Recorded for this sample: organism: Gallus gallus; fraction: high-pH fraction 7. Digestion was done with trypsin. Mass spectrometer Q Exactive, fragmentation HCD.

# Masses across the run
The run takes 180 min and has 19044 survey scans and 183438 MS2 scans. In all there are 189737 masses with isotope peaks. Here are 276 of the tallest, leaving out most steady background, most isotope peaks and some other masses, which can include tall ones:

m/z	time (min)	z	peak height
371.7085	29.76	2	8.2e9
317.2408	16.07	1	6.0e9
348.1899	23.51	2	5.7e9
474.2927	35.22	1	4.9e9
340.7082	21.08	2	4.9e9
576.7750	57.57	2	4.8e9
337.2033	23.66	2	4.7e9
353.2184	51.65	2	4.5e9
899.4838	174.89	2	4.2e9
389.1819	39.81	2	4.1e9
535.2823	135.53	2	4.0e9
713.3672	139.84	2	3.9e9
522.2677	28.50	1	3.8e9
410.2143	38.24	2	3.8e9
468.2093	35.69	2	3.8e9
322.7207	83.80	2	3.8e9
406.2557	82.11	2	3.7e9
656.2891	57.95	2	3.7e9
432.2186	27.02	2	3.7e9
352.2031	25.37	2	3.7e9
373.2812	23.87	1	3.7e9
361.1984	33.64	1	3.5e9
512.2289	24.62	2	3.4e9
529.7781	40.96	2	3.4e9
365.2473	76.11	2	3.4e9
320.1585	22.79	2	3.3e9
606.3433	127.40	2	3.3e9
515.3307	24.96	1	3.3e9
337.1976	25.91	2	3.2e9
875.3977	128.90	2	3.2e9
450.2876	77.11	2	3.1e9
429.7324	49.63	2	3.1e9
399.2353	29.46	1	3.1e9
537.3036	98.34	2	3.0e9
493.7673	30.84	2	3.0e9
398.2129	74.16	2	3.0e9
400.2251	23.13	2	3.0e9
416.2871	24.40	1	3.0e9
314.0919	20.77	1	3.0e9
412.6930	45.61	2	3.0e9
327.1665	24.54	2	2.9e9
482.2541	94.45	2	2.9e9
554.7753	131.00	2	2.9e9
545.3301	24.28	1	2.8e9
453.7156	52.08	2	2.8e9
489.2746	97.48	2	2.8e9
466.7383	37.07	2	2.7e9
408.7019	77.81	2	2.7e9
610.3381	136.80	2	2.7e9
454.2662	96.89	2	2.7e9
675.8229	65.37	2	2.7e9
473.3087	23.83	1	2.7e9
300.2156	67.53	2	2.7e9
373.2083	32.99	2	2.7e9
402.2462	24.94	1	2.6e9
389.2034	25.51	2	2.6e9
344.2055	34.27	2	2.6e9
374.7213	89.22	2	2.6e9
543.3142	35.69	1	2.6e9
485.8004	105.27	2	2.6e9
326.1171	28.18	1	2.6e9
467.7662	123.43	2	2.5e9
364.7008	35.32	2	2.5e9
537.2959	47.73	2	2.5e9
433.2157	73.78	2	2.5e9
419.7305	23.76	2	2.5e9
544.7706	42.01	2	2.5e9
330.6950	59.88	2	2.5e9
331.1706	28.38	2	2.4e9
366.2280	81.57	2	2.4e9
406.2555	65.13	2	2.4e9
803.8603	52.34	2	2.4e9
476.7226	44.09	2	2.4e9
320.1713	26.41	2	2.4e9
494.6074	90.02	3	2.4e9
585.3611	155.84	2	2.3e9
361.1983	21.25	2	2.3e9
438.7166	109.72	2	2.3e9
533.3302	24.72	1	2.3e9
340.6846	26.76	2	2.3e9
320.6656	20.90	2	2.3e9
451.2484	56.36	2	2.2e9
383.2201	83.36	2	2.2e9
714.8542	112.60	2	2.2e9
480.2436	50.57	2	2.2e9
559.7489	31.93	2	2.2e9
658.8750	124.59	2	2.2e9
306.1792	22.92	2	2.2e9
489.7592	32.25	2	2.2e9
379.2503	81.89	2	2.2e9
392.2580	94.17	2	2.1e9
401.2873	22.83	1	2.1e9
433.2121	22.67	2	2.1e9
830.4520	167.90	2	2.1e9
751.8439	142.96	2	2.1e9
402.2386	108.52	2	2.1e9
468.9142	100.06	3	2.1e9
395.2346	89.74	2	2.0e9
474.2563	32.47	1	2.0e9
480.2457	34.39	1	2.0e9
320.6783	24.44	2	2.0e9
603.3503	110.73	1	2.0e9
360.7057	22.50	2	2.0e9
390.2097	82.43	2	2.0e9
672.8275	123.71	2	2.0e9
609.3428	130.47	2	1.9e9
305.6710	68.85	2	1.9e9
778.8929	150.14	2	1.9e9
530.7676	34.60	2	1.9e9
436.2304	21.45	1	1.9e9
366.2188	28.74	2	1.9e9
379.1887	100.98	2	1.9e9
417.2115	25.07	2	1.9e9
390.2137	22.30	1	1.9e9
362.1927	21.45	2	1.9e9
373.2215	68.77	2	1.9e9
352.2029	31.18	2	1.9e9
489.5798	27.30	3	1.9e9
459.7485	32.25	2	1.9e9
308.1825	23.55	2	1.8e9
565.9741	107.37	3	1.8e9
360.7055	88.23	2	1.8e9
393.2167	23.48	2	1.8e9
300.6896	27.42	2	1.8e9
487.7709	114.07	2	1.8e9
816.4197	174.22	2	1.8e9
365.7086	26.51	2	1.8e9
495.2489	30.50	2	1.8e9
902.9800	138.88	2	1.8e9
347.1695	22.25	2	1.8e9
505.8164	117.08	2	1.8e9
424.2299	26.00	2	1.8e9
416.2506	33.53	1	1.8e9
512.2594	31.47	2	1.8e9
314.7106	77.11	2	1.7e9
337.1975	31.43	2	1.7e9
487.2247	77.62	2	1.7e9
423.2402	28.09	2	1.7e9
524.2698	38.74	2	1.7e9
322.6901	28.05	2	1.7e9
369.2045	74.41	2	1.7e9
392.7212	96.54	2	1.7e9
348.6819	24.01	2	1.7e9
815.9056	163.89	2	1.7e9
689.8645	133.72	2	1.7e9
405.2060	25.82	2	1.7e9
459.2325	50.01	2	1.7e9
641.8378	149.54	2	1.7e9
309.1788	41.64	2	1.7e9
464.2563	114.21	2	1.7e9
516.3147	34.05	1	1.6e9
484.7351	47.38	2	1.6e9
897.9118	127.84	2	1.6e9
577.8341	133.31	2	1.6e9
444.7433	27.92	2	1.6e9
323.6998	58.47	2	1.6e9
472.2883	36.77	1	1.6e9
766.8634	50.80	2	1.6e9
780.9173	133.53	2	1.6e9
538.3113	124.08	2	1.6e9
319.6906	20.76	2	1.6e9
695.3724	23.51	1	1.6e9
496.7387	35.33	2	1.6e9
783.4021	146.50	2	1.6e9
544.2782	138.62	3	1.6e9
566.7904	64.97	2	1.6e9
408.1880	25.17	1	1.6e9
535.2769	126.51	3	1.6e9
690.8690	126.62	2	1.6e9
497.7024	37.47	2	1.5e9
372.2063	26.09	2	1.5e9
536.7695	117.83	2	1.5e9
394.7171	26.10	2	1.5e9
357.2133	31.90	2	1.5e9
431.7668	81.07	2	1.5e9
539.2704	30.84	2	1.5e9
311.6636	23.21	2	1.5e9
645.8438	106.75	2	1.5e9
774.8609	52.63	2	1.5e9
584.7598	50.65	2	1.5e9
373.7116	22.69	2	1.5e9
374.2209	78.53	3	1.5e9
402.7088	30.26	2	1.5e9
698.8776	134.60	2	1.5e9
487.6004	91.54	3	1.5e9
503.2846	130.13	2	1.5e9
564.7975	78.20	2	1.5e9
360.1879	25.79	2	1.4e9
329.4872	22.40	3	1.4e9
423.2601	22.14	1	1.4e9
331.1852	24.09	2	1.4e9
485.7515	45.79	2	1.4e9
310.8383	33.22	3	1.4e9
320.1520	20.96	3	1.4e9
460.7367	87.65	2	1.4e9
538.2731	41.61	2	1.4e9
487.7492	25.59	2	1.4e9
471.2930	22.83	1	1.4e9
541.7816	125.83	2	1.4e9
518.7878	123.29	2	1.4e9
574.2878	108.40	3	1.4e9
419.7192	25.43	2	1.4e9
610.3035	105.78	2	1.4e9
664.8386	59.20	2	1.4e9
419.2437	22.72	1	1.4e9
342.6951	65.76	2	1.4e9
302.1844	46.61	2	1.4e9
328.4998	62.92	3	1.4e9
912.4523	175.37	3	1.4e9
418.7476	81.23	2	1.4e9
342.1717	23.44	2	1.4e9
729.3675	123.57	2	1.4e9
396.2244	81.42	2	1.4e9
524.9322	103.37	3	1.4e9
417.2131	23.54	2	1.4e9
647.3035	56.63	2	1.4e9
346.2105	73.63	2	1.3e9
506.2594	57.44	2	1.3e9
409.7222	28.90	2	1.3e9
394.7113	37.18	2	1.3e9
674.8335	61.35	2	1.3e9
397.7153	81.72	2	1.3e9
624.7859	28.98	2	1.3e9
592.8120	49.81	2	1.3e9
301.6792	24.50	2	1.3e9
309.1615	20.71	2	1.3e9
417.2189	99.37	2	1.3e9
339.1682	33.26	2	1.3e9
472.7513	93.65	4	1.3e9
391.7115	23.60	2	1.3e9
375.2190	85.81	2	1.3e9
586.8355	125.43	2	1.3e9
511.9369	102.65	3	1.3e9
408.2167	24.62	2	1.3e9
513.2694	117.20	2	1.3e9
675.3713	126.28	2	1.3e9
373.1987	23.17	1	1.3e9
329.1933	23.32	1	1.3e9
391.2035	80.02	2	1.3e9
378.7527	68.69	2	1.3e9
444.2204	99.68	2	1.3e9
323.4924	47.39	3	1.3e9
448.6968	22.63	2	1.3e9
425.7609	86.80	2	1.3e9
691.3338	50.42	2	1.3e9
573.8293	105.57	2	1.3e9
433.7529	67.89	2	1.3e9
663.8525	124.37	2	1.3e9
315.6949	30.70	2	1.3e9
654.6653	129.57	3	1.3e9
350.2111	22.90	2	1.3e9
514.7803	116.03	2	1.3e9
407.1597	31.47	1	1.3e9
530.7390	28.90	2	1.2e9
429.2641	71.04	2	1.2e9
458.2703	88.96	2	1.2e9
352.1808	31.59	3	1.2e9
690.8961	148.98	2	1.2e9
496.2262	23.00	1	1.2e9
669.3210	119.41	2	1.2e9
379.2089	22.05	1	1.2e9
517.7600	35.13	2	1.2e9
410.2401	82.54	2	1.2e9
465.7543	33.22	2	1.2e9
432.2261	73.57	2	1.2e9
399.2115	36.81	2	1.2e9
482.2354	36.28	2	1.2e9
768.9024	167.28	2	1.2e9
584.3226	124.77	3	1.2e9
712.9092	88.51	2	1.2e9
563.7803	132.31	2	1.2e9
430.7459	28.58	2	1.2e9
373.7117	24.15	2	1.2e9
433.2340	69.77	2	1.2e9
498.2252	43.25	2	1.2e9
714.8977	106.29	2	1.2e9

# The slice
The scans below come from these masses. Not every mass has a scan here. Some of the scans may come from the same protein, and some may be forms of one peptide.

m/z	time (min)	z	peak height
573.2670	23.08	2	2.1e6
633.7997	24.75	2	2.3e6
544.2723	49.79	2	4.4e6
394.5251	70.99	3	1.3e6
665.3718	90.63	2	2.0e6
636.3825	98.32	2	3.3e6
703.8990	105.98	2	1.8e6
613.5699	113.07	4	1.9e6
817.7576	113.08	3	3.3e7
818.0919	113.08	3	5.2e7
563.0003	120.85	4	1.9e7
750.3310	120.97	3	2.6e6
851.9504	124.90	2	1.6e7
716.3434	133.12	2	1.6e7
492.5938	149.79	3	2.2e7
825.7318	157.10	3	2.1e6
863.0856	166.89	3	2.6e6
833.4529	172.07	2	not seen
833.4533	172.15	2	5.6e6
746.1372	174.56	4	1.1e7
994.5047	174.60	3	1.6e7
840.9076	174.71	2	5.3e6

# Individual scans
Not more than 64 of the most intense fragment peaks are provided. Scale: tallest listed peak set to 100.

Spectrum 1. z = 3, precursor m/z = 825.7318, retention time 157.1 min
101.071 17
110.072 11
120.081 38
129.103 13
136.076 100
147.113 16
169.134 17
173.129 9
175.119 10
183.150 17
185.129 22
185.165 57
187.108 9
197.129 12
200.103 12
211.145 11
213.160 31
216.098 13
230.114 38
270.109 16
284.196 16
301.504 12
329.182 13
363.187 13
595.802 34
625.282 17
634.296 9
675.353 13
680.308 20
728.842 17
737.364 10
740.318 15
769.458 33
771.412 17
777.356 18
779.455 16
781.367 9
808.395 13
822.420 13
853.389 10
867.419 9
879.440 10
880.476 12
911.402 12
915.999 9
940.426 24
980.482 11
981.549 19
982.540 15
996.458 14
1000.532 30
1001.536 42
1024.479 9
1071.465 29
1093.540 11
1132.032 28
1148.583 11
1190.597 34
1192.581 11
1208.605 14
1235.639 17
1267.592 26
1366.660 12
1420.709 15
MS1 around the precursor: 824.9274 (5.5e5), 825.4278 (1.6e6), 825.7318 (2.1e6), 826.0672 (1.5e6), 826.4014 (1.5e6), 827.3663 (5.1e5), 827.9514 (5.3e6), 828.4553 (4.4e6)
Fragment annotation: 147.11: y1, 363.19: y3, 625.28: y5, 740.32: y6, 853.39: y7, 940.43: y8, 1071.47: y9, 1267.59: y11, 634.30: y11²⁺, 911.40: y15²⁺, 1024.48: y17²⁺, 1132.03: y19²⁺, 213.16: b2, 1208.61: b10, 129.10: y1-H2O, 1190.60: b10-H2O, 595.80: b10-H2O²⁺, 185.17: a2, 329.18: LSQ internal, 101.07: immonium Q, 110.07: immonium H, 120.08: immonium F
Proposed peptide: VLSQLIC(cam)HQEPVMSLDFDSEK (almost certain, 99%)

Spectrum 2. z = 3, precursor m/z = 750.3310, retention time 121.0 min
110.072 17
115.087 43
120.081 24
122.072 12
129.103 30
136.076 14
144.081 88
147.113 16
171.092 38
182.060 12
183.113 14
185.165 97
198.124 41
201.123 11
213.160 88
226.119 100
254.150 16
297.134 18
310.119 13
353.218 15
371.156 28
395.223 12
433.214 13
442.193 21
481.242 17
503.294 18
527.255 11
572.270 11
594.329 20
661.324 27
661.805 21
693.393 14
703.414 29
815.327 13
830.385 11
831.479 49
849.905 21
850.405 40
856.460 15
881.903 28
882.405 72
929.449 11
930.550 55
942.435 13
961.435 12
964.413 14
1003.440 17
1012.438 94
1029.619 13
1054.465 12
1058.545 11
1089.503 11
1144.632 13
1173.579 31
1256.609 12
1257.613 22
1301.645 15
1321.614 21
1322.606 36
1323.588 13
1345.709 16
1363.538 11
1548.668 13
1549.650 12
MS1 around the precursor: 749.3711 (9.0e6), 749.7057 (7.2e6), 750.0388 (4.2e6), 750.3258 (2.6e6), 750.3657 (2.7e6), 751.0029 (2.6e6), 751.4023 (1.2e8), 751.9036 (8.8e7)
Fragment annotation: 147.11: y1, 395.22: y3, 661.32: y5, 1054.47: y8, 1548.67: y12, 1012.44: y17²⁺, 226.12: b2, 527.26: b5, 129.10: y1-H2O, 1003.44: y17-H2O²⁺, 198.12: a2, 110.07: immonium H, 120.08: immonium F
Proposed peptide: PQPGFSSPEHMMFDHEFTK (highly likely, 85%); or something else (less likely, 15%)

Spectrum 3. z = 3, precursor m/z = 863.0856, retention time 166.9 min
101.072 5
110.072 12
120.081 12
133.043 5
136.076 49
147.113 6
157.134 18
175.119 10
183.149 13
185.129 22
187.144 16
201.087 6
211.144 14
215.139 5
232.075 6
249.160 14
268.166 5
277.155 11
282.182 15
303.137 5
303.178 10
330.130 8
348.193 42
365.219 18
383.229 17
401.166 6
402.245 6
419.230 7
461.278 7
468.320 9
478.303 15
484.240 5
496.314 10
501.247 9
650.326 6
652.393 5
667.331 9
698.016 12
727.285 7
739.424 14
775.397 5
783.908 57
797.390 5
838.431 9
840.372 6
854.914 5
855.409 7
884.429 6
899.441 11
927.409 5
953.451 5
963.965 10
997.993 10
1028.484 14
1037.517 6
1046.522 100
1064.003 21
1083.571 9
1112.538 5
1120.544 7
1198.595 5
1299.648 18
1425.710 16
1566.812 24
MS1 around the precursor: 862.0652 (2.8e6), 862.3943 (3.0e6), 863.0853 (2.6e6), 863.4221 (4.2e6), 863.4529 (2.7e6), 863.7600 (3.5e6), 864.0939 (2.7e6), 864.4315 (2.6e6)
Fragment annotation: 175.12: y1, 303.18: y2, 402.25: y3, 652.39: y5, 739.42: y6, 1083.57: y9, 1198.60: y10, 1299.65: y11, 650.33: y11²⁺, 1566.81: y14, 783.91: y14²⁺, 899.44: y16²⁺, 963.97: y17²⁺, 1028.48: y18²⁺, 1064.00: y19²⁺, 1120.54: y20²⁺, 185.13: b2, 348.19: b3, 461.28: b4, 775.40: y14-NH3²⁺, 854.91: y15-H2O²⁺, 855.41: y15-NH3²⁺, 157.13: a2, 187.14: IT-CO internal, 201.09: AE internal, 215.14: IT internal, 232.08: AC(cam) internal, 249.16: IY-CO internal, 268.17: PGI internal, 277.16: IY internal, 330.13: AEE internal, 401.17: AEEA internal, 484.24: PGITD internal, 101.07: immonium Q, 110.07: immonium H, 133.04: immonium C(cam), 136.08: immonium Y
Proposed peptide: AIYLAEEAC(cam)PGITDNMVSHLVQR (highly likely, 90%)

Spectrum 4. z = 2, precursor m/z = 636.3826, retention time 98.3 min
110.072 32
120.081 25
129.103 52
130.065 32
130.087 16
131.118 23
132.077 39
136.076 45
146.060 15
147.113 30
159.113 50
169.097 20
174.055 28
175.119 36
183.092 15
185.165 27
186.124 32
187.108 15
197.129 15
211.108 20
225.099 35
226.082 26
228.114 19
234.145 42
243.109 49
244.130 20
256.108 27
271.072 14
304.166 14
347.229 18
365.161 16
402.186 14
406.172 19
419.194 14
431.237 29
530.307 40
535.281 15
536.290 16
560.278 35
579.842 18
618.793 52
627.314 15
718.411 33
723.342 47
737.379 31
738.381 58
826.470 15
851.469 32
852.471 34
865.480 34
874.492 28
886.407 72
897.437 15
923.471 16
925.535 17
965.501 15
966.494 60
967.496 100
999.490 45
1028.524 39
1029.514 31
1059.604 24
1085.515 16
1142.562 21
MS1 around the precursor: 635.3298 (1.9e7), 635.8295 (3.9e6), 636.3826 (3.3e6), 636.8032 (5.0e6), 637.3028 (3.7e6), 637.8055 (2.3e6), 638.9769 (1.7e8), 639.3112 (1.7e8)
Fragment annotation: 147.11: y1, 234.15: y2, 347.23: y3, 874.49: y8, 1059.60: y9, 530.31: y9²⁺, 579.84: y10²⁺, 826.47: b7, 925.54: b8, 129.10: y1-H2O, 130.09: y1-NH3, 185.17: a2
Proposed peptide: LVK(cam)ELEGVISK (about even, 40%); or something else (about even, 60%)

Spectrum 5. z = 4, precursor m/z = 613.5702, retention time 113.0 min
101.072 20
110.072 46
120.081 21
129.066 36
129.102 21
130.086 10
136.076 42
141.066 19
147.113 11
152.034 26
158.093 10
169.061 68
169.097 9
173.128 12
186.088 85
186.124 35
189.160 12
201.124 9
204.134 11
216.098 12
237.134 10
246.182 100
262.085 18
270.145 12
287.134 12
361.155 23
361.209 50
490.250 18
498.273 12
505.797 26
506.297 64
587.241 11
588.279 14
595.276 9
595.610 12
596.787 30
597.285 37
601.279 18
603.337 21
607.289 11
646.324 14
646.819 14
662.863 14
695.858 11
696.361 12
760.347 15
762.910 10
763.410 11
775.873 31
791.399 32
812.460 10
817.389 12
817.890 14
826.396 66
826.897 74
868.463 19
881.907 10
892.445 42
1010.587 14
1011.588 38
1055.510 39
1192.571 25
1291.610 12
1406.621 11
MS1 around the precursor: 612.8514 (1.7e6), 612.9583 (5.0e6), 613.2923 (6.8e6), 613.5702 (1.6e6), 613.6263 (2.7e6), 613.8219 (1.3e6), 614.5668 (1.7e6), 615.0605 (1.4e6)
Fragment annotation: 147.11: y1, 868.46: y7, 762.91: y13²⁺, 216.10: b2, 587.24: b5, 129.10: y1-H2O, 130.09: y1-NH3, 101.07: immonium Q, 110.07: immonium H, 763.41: y13²⁺ M+1
Proposed peptide: SQNEQLQVTVTQQVSQIQQHK (highly likely, 90%)

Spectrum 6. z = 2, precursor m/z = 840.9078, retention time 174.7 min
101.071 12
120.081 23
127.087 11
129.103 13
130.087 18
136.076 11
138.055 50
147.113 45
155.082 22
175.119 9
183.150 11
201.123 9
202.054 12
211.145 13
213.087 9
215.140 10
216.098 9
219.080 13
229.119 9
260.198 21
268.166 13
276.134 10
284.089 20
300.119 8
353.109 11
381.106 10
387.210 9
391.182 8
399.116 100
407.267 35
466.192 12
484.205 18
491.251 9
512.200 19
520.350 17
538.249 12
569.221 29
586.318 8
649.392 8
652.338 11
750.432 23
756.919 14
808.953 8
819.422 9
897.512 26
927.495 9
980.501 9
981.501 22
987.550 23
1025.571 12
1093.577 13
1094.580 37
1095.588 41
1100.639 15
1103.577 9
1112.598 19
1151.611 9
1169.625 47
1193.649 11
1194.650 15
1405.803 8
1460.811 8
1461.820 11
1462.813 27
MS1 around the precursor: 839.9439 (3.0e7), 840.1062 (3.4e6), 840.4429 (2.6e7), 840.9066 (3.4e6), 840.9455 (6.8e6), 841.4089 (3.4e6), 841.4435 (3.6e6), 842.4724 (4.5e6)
Fragment annotation: 147.11: y1, 260.20: y2, 407.27: y3, 520.35: y4, 649.39: y5, 897.51: y7, 1025.57: y8, 1112.60: y9, 1169.63: y10, 284.09: b3, 399.12: b4, 512.20: b5, 569.22: b6, 129.10: y1-H2O, 130.09: y1-NH3, 1094.58: y9-H2O, 1151.61: y10-H2O, 381.11: b4-H2O, 484.21: a5, 201.12: DL-CO internal, 216.10: SQ internal, 229.12: DL internal, 276.13: QF internal, 491.25: FTEI internal, 101.07: immonium Q, 120.08: immonium F, 1095.59: y9-H2O M+1
Proposed peptide: (pyro)-QGDDLGSQFTEIFIK (almost certain, 99%)

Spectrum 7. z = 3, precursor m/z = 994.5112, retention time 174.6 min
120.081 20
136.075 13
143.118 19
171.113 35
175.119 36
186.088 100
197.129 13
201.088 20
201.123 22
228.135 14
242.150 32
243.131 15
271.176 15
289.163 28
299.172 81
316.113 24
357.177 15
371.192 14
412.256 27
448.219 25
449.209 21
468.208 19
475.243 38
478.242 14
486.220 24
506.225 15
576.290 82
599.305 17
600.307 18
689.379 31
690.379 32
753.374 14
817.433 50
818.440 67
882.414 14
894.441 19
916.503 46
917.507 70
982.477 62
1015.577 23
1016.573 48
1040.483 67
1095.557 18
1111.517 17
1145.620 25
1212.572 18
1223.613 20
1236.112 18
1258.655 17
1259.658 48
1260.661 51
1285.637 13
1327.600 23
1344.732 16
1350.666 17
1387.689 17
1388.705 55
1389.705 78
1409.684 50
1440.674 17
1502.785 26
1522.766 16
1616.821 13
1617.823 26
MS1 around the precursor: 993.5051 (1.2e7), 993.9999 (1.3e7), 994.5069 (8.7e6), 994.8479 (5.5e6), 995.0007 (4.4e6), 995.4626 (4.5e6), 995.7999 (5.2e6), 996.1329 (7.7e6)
Fragment annotation: 982.48: y8, 1095.56: y9, 1223.61: y11, 1409.68: y13, 1522.77: y14, 1236.11: y22²⁺, 1285.64: y23²⁺, 186.09: b2, 299.17: b3, 412.26: b4, 475.24: y4-NH3, 753.37: y14-NH3²⁺, 271.18: a3, 357.18: IGEG internal, 120.08: immonium F, 136.08: immonium Y
Proposed peptide: ANILVTELFDTELIGEGALPTYEHAHK (highly likely, 90%)
Probable co-eluting peptide: GLAEDIENEVVQITWNR, 2+, precursor 993.50. Ions: 171.11: b2, 175.12: y1, 242.15: b3, 289.16: y2, 371.19: b4, 486.22: b5, 576.29: y4, 599.31: b6, 689.38: y5, 817.43: y6, 916.50: y7, 1015.58: y8, 1258.66: y10

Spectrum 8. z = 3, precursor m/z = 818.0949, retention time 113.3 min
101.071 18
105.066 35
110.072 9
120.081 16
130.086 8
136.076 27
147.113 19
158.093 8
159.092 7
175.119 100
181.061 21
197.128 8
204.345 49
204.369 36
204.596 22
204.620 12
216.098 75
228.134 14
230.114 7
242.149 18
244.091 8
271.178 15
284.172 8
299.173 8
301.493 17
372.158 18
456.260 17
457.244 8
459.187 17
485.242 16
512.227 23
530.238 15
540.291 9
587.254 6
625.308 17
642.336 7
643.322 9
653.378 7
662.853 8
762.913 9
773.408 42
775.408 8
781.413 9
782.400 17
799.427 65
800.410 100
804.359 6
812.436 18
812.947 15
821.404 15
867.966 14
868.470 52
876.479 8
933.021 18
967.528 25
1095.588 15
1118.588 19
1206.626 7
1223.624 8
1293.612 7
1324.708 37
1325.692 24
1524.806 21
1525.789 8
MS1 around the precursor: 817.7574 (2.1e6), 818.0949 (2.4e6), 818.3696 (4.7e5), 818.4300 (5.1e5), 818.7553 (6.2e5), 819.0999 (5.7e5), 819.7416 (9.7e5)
Fragment annotation: 147.11: y1, 284.17: y2, 540.29: y4, 653.38: y5, 868.47: y7, 967.53: y8, 1095.59: y9, 1324.71: y11, 662.85: y11²⁺, 1524.81: y13, 762.91: y13²⁺, 812.44: y14²⁺, 876.48: y15²⁺, 933.02: y16²⁺, 1118.59: y19²⁺, 216.10: b2, 459.19: b4, 130.09: y1-NH3, 1206.63: y10-NH3, 867.97: y15-NH3²⁺, 457.24: VTQQ internal, 101.07: immonium Q, 110.07: immonium H
Proposed peptide: SQNEQLQVTVTQQVSQIQQHK isolated at M+1 (almost certain, 99%)

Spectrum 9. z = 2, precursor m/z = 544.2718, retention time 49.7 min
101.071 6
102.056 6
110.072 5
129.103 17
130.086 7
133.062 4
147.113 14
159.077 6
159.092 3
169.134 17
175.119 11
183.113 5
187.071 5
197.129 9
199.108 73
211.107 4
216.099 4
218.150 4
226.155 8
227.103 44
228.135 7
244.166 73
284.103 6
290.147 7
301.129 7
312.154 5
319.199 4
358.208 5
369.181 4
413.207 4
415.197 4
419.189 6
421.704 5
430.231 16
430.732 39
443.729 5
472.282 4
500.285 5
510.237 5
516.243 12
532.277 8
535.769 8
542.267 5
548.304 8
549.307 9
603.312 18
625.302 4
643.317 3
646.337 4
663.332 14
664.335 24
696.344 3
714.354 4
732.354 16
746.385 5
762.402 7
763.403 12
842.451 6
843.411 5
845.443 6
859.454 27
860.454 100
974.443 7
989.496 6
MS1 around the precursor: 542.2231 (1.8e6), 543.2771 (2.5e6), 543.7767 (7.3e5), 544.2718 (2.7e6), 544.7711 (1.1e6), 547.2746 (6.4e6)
Fragment annotation: 175.12: y1, 290.15: y2, 419.19: y3, 532.28: y4, 603.31: y5, 732.35: y6, 228.14: b2, 421.70: y7-H2O²⁺, 211.11: b2-NH3, 101.07: immonium Q, 102.06: immonium E
Proposed peptide: LNQEALEDR (highly likely, 90%)

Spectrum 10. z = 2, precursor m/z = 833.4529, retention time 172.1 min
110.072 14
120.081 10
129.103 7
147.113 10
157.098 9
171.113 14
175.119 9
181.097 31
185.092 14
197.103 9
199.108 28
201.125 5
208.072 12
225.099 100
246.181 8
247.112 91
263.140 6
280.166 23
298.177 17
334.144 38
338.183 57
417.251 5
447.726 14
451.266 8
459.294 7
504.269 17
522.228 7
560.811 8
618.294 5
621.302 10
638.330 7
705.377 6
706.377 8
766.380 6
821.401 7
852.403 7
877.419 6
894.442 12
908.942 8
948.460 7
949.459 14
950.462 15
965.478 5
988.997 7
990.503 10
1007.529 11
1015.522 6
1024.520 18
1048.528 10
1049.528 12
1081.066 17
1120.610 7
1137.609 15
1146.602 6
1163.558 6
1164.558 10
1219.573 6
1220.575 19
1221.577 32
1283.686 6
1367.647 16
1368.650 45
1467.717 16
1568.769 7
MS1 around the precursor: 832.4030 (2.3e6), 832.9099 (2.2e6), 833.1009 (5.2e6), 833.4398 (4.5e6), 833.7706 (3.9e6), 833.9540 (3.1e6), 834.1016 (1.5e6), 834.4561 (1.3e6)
Fragment annotation: 247.11: y2, 334.14: y3, 638.33: b6, 766.38: b7, 894.44: b8, 1007.53: b9, 1120.61: b10, 522.23: b5-NH3, 621.30: b6-NH3, 877.42: b8-NH3, 990.50: b9-NH3
Proposed peptide: QQGPQVQQIILVSPM (almost certain, 99%)

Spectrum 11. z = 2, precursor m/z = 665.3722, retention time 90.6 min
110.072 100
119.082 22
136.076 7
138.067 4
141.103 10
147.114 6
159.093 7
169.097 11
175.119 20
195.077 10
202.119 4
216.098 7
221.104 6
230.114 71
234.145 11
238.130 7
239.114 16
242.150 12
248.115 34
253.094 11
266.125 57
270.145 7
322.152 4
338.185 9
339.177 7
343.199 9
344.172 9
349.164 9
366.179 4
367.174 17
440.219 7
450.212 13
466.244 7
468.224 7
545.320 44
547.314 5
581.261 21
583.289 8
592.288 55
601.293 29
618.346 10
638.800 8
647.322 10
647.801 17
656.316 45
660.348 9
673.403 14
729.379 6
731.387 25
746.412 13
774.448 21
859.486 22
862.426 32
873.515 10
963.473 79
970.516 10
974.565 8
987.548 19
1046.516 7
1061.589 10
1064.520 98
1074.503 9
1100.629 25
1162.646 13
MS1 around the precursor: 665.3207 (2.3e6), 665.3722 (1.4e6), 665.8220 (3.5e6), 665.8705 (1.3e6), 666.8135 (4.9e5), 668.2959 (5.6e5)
Fragment annotation: 147.11: y1, 234.15: y2, 547.31: y5, 618.35: y6, 746.41: y7, 859.49: y8, 987.55: y9, 1100.63: y10, 230.11: b2, 343.20: b3, 729.38: y7-NH3, 970.52: y9-NH3, 202.12: a2
Proposed peptide: TQIQLQAAEISK (almost certain, 99%)
Probable co-eluting peptide: GAHTTMADALWR, 2+, precursor 665.32. Ions: 175.12: y1, 266.13: b3, 367.17: b4, 468.22: b5, 545.32: y4, 660.35: y5, 731.39: y6, 862.43: y7, 963.47: y8, 1064.52: y9

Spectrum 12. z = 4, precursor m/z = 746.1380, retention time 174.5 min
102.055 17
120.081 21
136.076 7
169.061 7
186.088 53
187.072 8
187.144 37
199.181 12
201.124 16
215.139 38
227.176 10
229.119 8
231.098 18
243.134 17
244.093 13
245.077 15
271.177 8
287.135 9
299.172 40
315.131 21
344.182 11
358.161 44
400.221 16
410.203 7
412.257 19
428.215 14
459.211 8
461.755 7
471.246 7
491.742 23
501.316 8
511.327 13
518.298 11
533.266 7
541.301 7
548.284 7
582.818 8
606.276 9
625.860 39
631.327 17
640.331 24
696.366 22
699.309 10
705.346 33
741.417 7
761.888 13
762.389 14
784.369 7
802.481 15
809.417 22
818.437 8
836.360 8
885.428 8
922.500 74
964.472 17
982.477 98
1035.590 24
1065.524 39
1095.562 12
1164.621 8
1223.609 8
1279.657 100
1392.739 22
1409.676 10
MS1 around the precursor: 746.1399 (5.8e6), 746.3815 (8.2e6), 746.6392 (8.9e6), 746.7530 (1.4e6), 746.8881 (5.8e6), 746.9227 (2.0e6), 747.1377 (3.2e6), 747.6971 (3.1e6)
The same neutral mass as scan 7, at another charge and at about the same time. Shared peaks include scan 7's b2, b3, b4, y8, y9, y11 and y13.
Fragment annotation: 784.37: y6, 885.43: y7, 982.48: y8, 491.74: y8²⁺, 1095.56: y9, 548.28: y9²⁺, 1223.61: y11, 1409.68: y13, 705.35: y13²⁺, 761.89: y14²⁺, 818.44: y15²⁺, 186.09: b2, 299.17: b3, 412.26: b4, 511.33: b5, 741.42: b7, 964.47: y8-H2O, 169.06: b2-NH3, 271.18: a3, 244.09: GEG internal, 315.13: GEGA internal, 344.18: TEL internal, 459.21: DTEL internal, 699.31: PTYEHA internal, 102.06: immonium E, 120.08: immonium F, 136.08: immonium Y, 762.39: y14²⁺ M+1
Proposed peptide: ANILVTELFDTELIGEGALPTYEHAHK (almost certain, 99%)

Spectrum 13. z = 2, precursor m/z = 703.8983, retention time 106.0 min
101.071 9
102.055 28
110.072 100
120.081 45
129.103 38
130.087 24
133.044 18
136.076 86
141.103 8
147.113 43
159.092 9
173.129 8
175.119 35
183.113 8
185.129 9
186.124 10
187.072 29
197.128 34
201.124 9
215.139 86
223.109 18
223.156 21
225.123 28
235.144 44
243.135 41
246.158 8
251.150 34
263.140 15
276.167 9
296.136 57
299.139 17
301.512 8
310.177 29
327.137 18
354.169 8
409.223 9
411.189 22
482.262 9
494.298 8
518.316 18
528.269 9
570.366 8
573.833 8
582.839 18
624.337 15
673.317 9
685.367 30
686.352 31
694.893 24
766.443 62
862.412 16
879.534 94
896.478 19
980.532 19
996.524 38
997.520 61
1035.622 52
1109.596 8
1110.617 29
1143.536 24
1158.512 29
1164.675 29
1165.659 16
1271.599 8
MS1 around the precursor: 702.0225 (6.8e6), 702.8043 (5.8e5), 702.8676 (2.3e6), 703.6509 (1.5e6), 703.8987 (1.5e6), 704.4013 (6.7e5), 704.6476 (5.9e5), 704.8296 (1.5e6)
Fragment annotation: 147.11: y1, 310.18: y2, 494.30: y4, 766.44: y6, 879.53: y7, 1035.62: y9, 518.32: y9²⁺, 1164.68: y10, 582.84: y10²⁺, 243.14: b2, 528.27: b5, 129.10: y1-H2O, 130.09: y1-NH3, 573.83: y10-H2O²⁺, 225.12: b2-H2O, 354.17: b3-H2O, 411.19: b4-H2O, 896.48: b8-NH3, 102.06: a1, 215.14: a2, 694.89: prec-H2O²⁺, 173.13: IS-CO internal, 183.11: IS-H2O internal, 185.13: AI internal, 187.07: EG internal, 201.12: IS internal, 136.08: immonium Y
Proposed peptide: ELEGVISK(cam)AIYK (more likely than not, 75%); or something else (less likely, 25%)

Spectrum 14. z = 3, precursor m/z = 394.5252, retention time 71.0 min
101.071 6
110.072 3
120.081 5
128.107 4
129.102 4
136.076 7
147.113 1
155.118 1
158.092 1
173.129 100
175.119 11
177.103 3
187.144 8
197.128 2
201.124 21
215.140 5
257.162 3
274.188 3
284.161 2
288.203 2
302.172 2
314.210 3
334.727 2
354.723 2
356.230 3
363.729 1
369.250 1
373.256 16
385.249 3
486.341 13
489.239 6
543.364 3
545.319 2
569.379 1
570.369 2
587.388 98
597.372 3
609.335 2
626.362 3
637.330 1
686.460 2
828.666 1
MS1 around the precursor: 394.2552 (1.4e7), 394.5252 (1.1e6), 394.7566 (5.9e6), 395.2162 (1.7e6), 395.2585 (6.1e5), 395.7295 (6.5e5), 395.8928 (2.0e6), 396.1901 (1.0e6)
Fragment annotation: nothing assigned
Proposed peptide: none found

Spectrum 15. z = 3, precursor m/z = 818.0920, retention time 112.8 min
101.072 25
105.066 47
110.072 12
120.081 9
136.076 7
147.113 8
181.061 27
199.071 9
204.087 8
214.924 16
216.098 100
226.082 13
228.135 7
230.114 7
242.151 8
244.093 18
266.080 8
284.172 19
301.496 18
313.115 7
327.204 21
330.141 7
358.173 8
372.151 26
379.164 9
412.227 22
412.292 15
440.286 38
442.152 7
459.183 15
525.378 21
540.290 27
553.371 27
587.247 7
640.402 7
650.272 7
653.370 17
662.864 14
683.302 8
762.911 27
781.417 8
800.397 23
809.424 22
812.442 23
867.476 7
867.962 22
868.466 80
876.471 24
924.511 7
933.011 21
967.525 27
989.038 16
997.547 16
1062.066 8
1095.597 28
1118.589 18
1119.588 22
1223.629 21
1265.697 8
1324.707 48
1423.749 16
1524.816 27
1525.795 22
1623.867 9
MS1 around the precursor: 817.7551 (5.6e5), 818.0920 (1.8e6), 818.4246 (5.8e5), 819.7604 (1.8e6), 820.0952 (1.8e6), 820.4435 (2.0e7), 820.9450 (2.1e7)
Fragment annotation: 147.11: y1, 284.17: y2, 412.23: y3, 540.29: y4, 653.37: y5, 781.42: y6, 868.47: y7, 967.53: y8, 1095.60: y9, 1223.63: y10, 1324.71: y11, 662.86: y11²⁺, 1423.75: y12, 1524.82: y13, 762.91: y13²⁺, 1623.87: y14, 812.44: y14²⁺, 876.47: y15²⁺, 933.01: y16²⁺, 1118.59: y19²⁺, 216.10: b2, 330.14: b3, 459.18: b4, 587.25: b5, 867.48: y15-H2O²⁺, 867.96: y15-NH3²⁺, 924.51: y16-NH3²⁺, 199.07: b2-NH3, 313.12: b3-NH3, 442.15: b4-NH3, 683.30: b6-NH3, 226.08: NE-H2O internal, 228.14: QV internal, 230.11: TQ internal, 242.15: QL internal, 244.09: NE internal, 358.17: TQQ internal, 372.15: QNE internal, 101.07: immonium Q, 110.07: immonium H
Proposed peptide: SQNEQLQVTVTQQVSQIQQHK isolated at M+1 (almost certain, 99%)

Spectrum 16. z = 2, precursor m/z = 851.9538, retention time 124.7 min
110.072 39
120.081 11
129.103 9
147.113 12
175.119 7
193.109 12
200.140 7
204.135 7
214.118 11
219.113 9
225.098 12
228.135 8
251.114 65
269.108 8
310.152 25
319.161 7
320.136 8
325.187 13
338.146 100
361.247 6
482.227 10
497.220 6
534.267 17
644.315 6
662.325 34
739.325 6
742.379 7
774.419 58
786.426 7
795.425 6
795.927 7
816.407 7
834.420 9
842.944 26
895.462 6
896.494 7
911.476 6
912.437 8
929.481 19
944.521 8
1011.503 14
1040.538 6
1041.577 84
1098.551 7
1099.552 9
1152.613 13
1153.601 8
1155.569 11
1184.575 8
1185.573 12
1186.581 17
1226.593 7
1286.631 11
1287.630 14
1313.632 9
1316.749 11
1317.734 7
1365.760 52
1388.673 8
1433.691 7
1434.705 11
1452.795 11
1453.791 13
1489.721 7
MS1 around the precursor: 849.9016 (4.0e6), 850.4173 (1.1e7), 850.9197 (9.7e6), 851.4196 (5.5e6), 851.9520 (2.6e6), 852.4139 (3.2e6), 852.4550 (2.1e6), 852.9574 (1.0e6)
Fragment annotation: 147.11: y1, 361.25: y3, 774.42: y7, 944.52: y9, 1041.58: y10, 1365.76: y13, 1452.80: y14, 795.43: y15²⁺, 251.11: b2, 338.15: b3, 534.27: b5, 662.33: b6, 816.41: b8, 929.48: b9, 129.10: y1-H2O, 1152.61: y11-NH3, 786.43: y15-H2O²⁺, 320.14: b3-H2O, 644.32: b6-H2O, 911.48: b9-H2O, 310.15: a3, 842.94: prec-H2O²⁺, 200.14: VQ-CO internal, 225.10: HS internal, 228.14: VQ internal, 325.19: PVQ internal, 110.07: immonium H, 795.93: y15²⁺ M+1, 1453.79: y14 M+1
Proposed peptide: (ac)-AHSPVQPGLPGMQTLK (almost certain, 99%)

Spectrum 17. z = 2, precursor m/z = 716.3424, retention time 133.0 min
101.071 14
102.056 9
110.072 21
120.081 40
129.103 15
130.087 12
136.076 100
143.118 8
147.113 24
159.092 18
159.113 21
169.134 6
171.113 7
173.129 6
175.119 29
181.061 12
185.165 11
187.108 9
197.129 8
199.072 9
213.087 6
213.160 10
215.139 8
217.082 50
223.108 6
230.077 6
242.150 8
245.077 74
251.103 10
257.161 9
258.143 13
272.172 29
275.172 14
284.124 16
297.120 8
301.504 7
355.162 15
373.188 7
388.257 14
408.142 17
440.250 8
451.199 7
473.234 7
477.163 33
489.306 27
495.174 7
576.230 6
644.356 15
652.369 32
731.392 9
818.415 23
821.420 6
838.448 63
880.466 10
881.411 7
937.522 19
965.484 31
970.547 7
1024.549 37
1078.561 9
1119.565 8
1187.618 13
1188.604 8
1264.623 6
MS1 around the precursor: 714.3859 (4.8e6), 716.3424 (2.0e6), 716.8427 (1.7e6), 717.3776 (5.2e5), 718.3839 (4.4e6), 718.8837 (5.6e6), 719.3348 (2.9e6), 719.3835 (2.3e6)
Fragment annotation: 147.11: y1, 275.17: y2, 388.26: y3, 489.31: y4, 652.37: y5, 838.45: y6, 937.52: y7, 1024.55: y8, 1187.62: y9, 245.08: b2, 408.14: b3, 495.17: b4, 129.10: y1-H2O, 130.09: y1-NH3, 257.16: y2-H2O, 258.14: y2-NH3, 821.42: y6-NH3, 477.16: b4-H2O, 576.23: b5-H2O, 217.08: a2, 159.11: SV-CO internal, 187.11: SV internal, 197.13: TL-H2O internal, 215.14: TL internal, 223.11: YS-CO internal, 242.15: LQ internal, 251.10: YS internal, 373.19: SVW internal, 451.20: WYT internal, 101.07: immonium Q, 102.06: immonium E, 136.08: immonium Y, 159.09: immonium W
Proposed peptide: DEYSVWYTLQK (almost certain, 99%)
Probable co-eluting peptide: APDALFSSPPQFR, 2+, precursor 716.86. Ions: 175.12: y1, 284.12: b3, 355.16: b4, 644.36: y5, 818.42: y7, 965.48: y8

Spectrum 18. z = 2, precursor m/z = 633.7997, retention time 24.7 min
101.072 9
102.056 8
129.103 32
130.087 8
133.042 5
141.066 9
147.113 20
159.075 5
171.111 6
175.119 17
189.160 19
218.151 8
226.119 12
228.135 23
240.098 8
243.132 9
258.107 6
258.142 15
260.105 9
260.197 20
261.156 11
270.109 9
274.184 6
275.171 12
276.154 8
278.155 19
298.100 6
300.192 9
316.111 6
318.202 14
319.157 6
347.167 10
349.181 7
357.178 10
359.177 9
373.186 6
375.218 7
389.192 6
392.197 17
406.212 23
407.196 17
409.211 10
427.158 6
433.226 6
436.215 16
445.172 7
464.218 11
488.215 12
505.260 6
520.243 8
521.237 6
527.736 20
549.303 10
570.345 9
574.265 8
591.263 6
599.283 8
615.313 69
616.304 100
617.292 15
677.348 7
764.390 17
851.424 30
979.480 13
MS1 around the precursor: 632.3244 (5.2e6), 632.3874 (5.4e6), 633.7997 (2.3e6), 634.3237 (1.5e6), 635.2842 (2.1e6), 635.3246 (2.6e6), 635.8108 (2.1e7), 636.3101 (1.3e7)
Fragment annotation: 175.12: y1, 349.18: y3, 436.22: y4, 549.30: y5, 677.35: y6, 764.39: y7, 851.42: y8, 979.48: y9, 159.08: b2, 141.07: b2-H2O, 270.11: b3-H2O, 101.07: immonium Q, 102.06: immonium E
Proposed peptide: GTEQSSQLSSSR (almost certain, 99%)

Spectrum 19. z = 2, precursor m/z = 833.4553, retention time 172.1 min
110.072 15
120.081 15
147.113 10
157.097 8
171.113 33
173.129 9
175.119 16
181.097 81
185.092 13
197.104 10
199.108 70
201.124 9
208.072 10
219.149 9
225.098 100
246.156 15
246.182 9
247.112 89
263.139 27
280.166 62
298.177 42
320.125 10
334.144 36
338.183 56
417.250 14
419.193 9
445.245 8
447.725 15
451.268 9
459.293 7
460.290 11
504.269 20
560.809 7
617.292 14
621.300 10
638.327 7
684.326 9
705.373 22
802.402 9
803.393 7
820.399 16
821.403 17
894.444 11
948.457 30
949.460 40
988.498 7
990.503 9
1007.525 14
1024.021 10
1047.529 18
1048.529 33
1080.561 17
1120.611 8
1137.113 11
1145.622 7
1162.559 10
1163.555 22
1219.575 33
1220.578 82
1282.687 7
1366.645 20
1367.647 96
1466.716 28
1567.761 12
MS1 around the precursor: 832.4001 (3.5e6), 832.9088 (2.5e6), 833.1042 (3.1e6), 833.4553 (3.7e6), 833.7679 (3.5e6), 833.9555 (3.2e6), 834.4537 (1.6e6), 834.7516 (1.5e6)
Same precursor as scan 10 and at about the same time. Recurring here: that scan's b6, b8, b9, b10, y2 and y3.
Fragment annotation: 247.11: y2, 334.14: y3, 638.33: b6, 894.44: b8, 1007.53: b9, 1120.61: b10, 621.30: b6-NH3, 990.50: b9-NH3
Proposed peptide: QQGPQVQQIILVSPM (highly likely, 90%)

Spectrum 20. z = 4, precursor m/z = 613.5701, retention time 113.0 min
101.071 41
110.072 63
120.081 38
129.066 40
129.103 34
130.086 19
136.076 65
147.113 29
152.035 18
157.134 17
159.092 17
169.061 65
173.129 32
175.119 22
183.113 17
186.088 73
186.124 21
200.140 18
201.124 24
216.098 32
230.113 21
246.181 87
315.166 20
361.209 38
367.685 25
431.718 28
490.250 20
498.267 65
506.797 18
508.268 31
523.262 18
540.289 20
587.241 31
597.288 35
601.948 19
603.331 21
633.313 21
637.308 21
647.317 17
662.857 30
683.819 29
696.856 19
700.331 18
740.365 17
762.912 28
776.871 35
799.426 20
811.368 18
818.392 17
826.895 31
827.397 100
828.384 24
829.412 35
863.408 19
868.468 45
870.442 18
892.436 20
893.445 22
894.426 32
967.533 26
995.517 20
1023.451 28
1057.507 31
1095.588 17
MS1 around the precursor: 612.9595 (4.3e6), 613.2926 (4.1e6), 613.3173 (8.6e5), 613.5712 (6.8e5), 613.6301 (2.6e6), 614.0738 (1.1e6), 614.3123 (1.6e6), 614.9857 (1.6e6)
The same precursor as scan 5 and at about the same time. The peaks in common include that scan's b2, b5, y1, y7 and y13²⁺.
Fragment annotation: 147.11: y1, 540.29: y4, 868.47: y7, 967.53: y8, 1095.59: y9, 662.86: y11²⁺, 762.91: y13²⁺, 216.10: b2, 587.24: b5, 700.33: b6, 828.38: b7, 129.10: y1-H2O, 130.09: y1-NH3, 523.26: y4-NH3, 603.33: y10-H2O²⁺, 811.37: b7-NH3, 315.17: QVS internal, 498.27: QIQQ internal, 101.07: immonium Q, 110.07: immonium H
Proposed peptide: SQNEQLQVTVTQQVSQIQQHK (almost certain, 99%)

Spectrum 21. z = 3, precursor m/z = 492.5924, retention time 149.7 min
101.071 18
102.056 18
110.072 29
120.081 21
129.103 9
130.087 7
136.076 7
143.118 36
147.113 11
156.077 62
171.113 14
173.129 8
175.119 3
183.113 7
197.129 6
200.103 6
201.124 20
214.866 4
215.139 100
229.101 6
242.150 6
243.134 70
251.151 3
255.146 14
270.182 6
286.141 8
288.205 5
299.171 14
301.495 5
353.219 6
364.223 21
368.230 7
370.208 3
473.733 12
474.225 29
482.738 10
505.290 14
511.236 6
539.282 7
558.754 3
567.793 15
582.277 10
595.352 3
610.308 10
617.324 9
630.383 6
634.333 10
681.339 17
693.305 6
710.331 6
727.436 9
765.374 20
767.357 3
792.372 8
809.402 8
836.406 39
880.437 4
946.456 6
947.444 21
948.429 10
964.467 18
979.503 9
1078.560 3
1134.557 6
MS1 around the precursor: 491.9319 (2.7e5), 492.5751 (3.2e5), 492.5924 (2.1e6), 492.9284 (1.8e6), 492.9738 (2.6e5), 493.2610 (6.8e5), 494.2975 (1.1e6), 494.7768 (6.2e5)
Fragment annotation: 156.08: y1, 255.15: y2, 368.23: y3, 505.29: y4, 634.33: y5, 765.37: y6, 836.41: y7, 964.47: y8, 482.74: y8²⁺, 539.28: y9²⁺, 567.79: y10²⁺, 617.32: y11²⁺, 243.13: b2, 946.46: y8-H2O, 947.44: y8-NH3, 473.73: y8-H2O²⁺, 474.23: y8-NH3²⁺, 215.14: a2, 143.12: GI-CO internal, 171.11: GI internal, 200.10: QA internal, 242.15: IQ internal, 251.15: HL internal, 270.18: VGI internal, 286.14: EVG internal, 299.17: GIQ internal, 370.21: GIQA internal, 511.24: MEHL internal, 101.07: immonium Q, 102.06: immonium E, 110.07: immonium H
Proposed peptide: LEVGIQAMEHLVH (almost certain, 99%)

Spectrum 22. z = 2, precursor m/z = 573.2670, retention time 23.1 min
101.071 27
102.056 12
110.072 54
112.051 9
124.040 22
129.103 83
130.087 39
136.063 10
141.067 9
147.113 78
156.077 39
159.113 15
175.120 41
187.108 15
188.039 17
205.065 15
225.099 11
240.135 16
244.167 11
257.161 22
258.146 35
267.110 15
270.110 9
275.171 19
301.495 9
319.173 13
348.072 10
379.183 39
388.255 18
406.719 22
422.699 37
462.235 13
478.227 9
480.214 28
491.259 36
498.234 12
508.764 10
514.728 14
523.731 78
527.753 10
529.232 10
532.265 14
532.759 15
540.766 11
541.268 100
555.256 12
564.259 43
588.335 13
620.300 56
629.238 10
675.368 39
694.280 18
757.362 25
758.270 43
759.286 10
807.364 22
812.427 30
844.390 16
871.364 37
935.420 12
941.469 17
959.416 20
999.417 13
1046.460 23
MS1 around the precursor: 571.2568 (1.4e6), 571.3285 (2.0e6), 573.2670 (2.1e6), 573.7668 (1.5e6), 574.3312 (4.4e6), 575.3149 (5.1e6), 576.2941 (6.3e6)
Fragment annotation: 147.11: y1, 275.17: y2, 388.26: y3, 588.34: y5, 675.37: y6, 812.43: y7, 406.72: y7²⁺, 941.47: y8, 205.07: b2, 629.24: b6, 758.27: b7, 871.36: b8, 999.42: b9, 129.10: y1-H2O, 130.09: y1-NH3, 257.16: y2-H2O, 258.15: y2-NH3, 462.24: y8-H2O²⁺, 141.07: b2-CH4SO, 270.11: b3-CH4SO, 694.28: b7-CH4SO, 807.36: b8-CH4SO, 935.42: b9-CH4SO, 541.27: prec-CH4SO²⁺, 564.26: prec-H2O²⁺, 101.07: immonium Q, 102.06: immonium E, 110.07: immonium H
Proposed peptide: GM(ox)EHSAELQK (almost certain, 99%)

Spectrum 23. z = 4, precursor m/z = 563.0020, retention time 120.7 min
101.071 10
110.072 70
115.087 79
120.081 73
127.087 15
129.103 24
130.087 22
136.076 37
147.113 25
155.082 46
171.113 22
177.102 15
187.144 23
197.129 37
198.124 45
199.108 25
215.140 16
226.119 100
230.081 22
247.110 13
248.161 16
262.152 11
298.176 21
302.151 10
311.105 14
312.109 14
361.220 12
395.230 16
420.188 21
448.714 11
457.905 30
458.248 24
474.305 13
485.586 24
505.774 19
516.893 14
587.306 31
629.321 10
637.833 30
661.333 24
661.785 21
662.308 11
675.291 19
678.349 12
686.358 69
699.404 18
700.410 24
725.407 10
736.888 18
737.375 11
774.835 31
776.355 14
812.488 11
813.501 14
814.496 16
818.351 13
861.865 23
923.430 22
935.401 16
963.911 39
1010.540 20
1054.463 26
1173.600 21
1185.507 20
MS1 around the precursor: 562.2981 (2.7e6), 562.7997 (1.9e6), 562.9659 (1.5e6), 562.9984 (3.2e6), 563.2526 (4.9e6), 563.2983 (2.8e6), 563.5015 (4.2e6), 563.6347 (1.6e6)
Same neutral mass as scan 2, at another charge and at about the same time. Recurring here: that scan's b2, y1, y3, y5 and y8.
Fragment annotation: 147.11: y1, 248.16: y2, 395.23: y3, 661.33: y5, 776.36: y6, 923.43: y7, 1054.46: y8, 1185.51: y9, 661.79: y10²⁺, 774.84: y12²⁺, 516.89: y12³⁺, 818.35: y13²⁺, 861.87: y14²⁺, 935.40: y15²⁺, 963.91: y16²⁺, 675.29: y17³⁺, 226.12: b2, 129.10: y1-H2O, 130.09: y1-NH3, 198.12: a2, 127.09: PG-CO internal, 155.08: PG internal, 302.15: PGF internal, 101.07: immonium Q, 110.07: immonium H, 120.08: immonium F
Proposed peptide: PQPGFSSPEHMMFDHEFTK (almost certain, 99%)

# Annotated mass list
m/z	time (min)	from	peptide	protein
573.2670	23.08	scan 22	GM(ox)EHSAELQK	USO1
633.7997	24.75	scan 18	GTEQSSQLSSSR	USO1
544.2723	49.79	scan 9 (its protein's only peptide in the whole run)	LNQEALEDR	MPHOSPH9 (rests on one peptide)
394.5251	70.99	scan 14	unknown	-
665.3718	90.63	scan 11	TQIQLQAAEISK	USO1
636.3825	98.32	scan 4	LVK(cam)ELEGVISK (only a guess)	USO1, if the peptide is right
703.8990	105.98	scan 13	ELEGVISK(cam)AIYK (uncertain)	USO1, if the peptide is right
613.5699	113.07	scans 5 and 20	SQNEQLQVTVTQQVSQIQQHK	USO1
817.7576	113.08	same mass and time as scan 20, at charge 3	SQNEQLQVTVTQQVSQIQQHK	USO1
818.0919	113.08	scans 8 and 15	SQNEQLQVTVTQQVSQIQQHK isolated at M+1	USO1
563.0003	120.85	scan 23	PQPGFSSPEHMMFDHEFTK	USO1
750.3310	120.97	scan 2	PQPGFSSPEHMMFDHEFTK	USO1
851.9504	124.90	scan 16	(ac)-AHSPVQPGLPGMQTLK	STK24
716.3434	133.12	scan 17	DEYSVWYTLQK	PRMT7
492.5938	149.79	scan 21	LEVGIQAMEHLVH	USO1
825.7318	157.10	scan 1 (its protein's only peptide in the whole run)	VLSQLIC(cam)HQEPVMSLDFDSEK	GNB1L (rests on one peptide)
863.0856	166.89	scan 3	AIYLAEEAC(cam)PGITDNMVSHLVQR	STK24
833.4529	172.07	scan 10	QQGPQVQQIILVSPM	USO1
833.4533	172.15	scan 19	QQGPQVQQIILVSPM	USO1
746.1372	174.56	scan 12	ANILVTELFDTELIGEGALPTYEHAHK	PRMT7
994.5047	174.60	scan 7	ANILVTELFDTELIGEGALPTYEHAHK	PRMT7
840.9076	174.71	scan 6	(pyro)-QGDDLGSQFTEIFIK	USO1

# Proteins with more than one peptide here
- Scans 2, 5, 6, 8, 10, 11, 15, 18, 19, 20, 21, 22 and 23: 8 peptides of General vesicular transport factor p115 (USO1, A0A8V0XD01). These scans cover residues 55-67, 110-124, 157-171, 609-627, 690-710, 783-804 and 811-822 of its 963 residues. Scans 4 and 13 may belong here too.
- Scans 3 and 16: 2 peptides of Serine/threonine-protein kinase 24 (STK24, A0A8V0XNJ8). These scans cover residues 2-17 and 395-417 of its 431 residues.
- Scans 7, 12 and 17: 2 peptides of Protein arginine N-methyltransferase 7 (PRMT7, Q5ZIB9). These scans cover residues 138-164 and 339-349 of its 689 residues.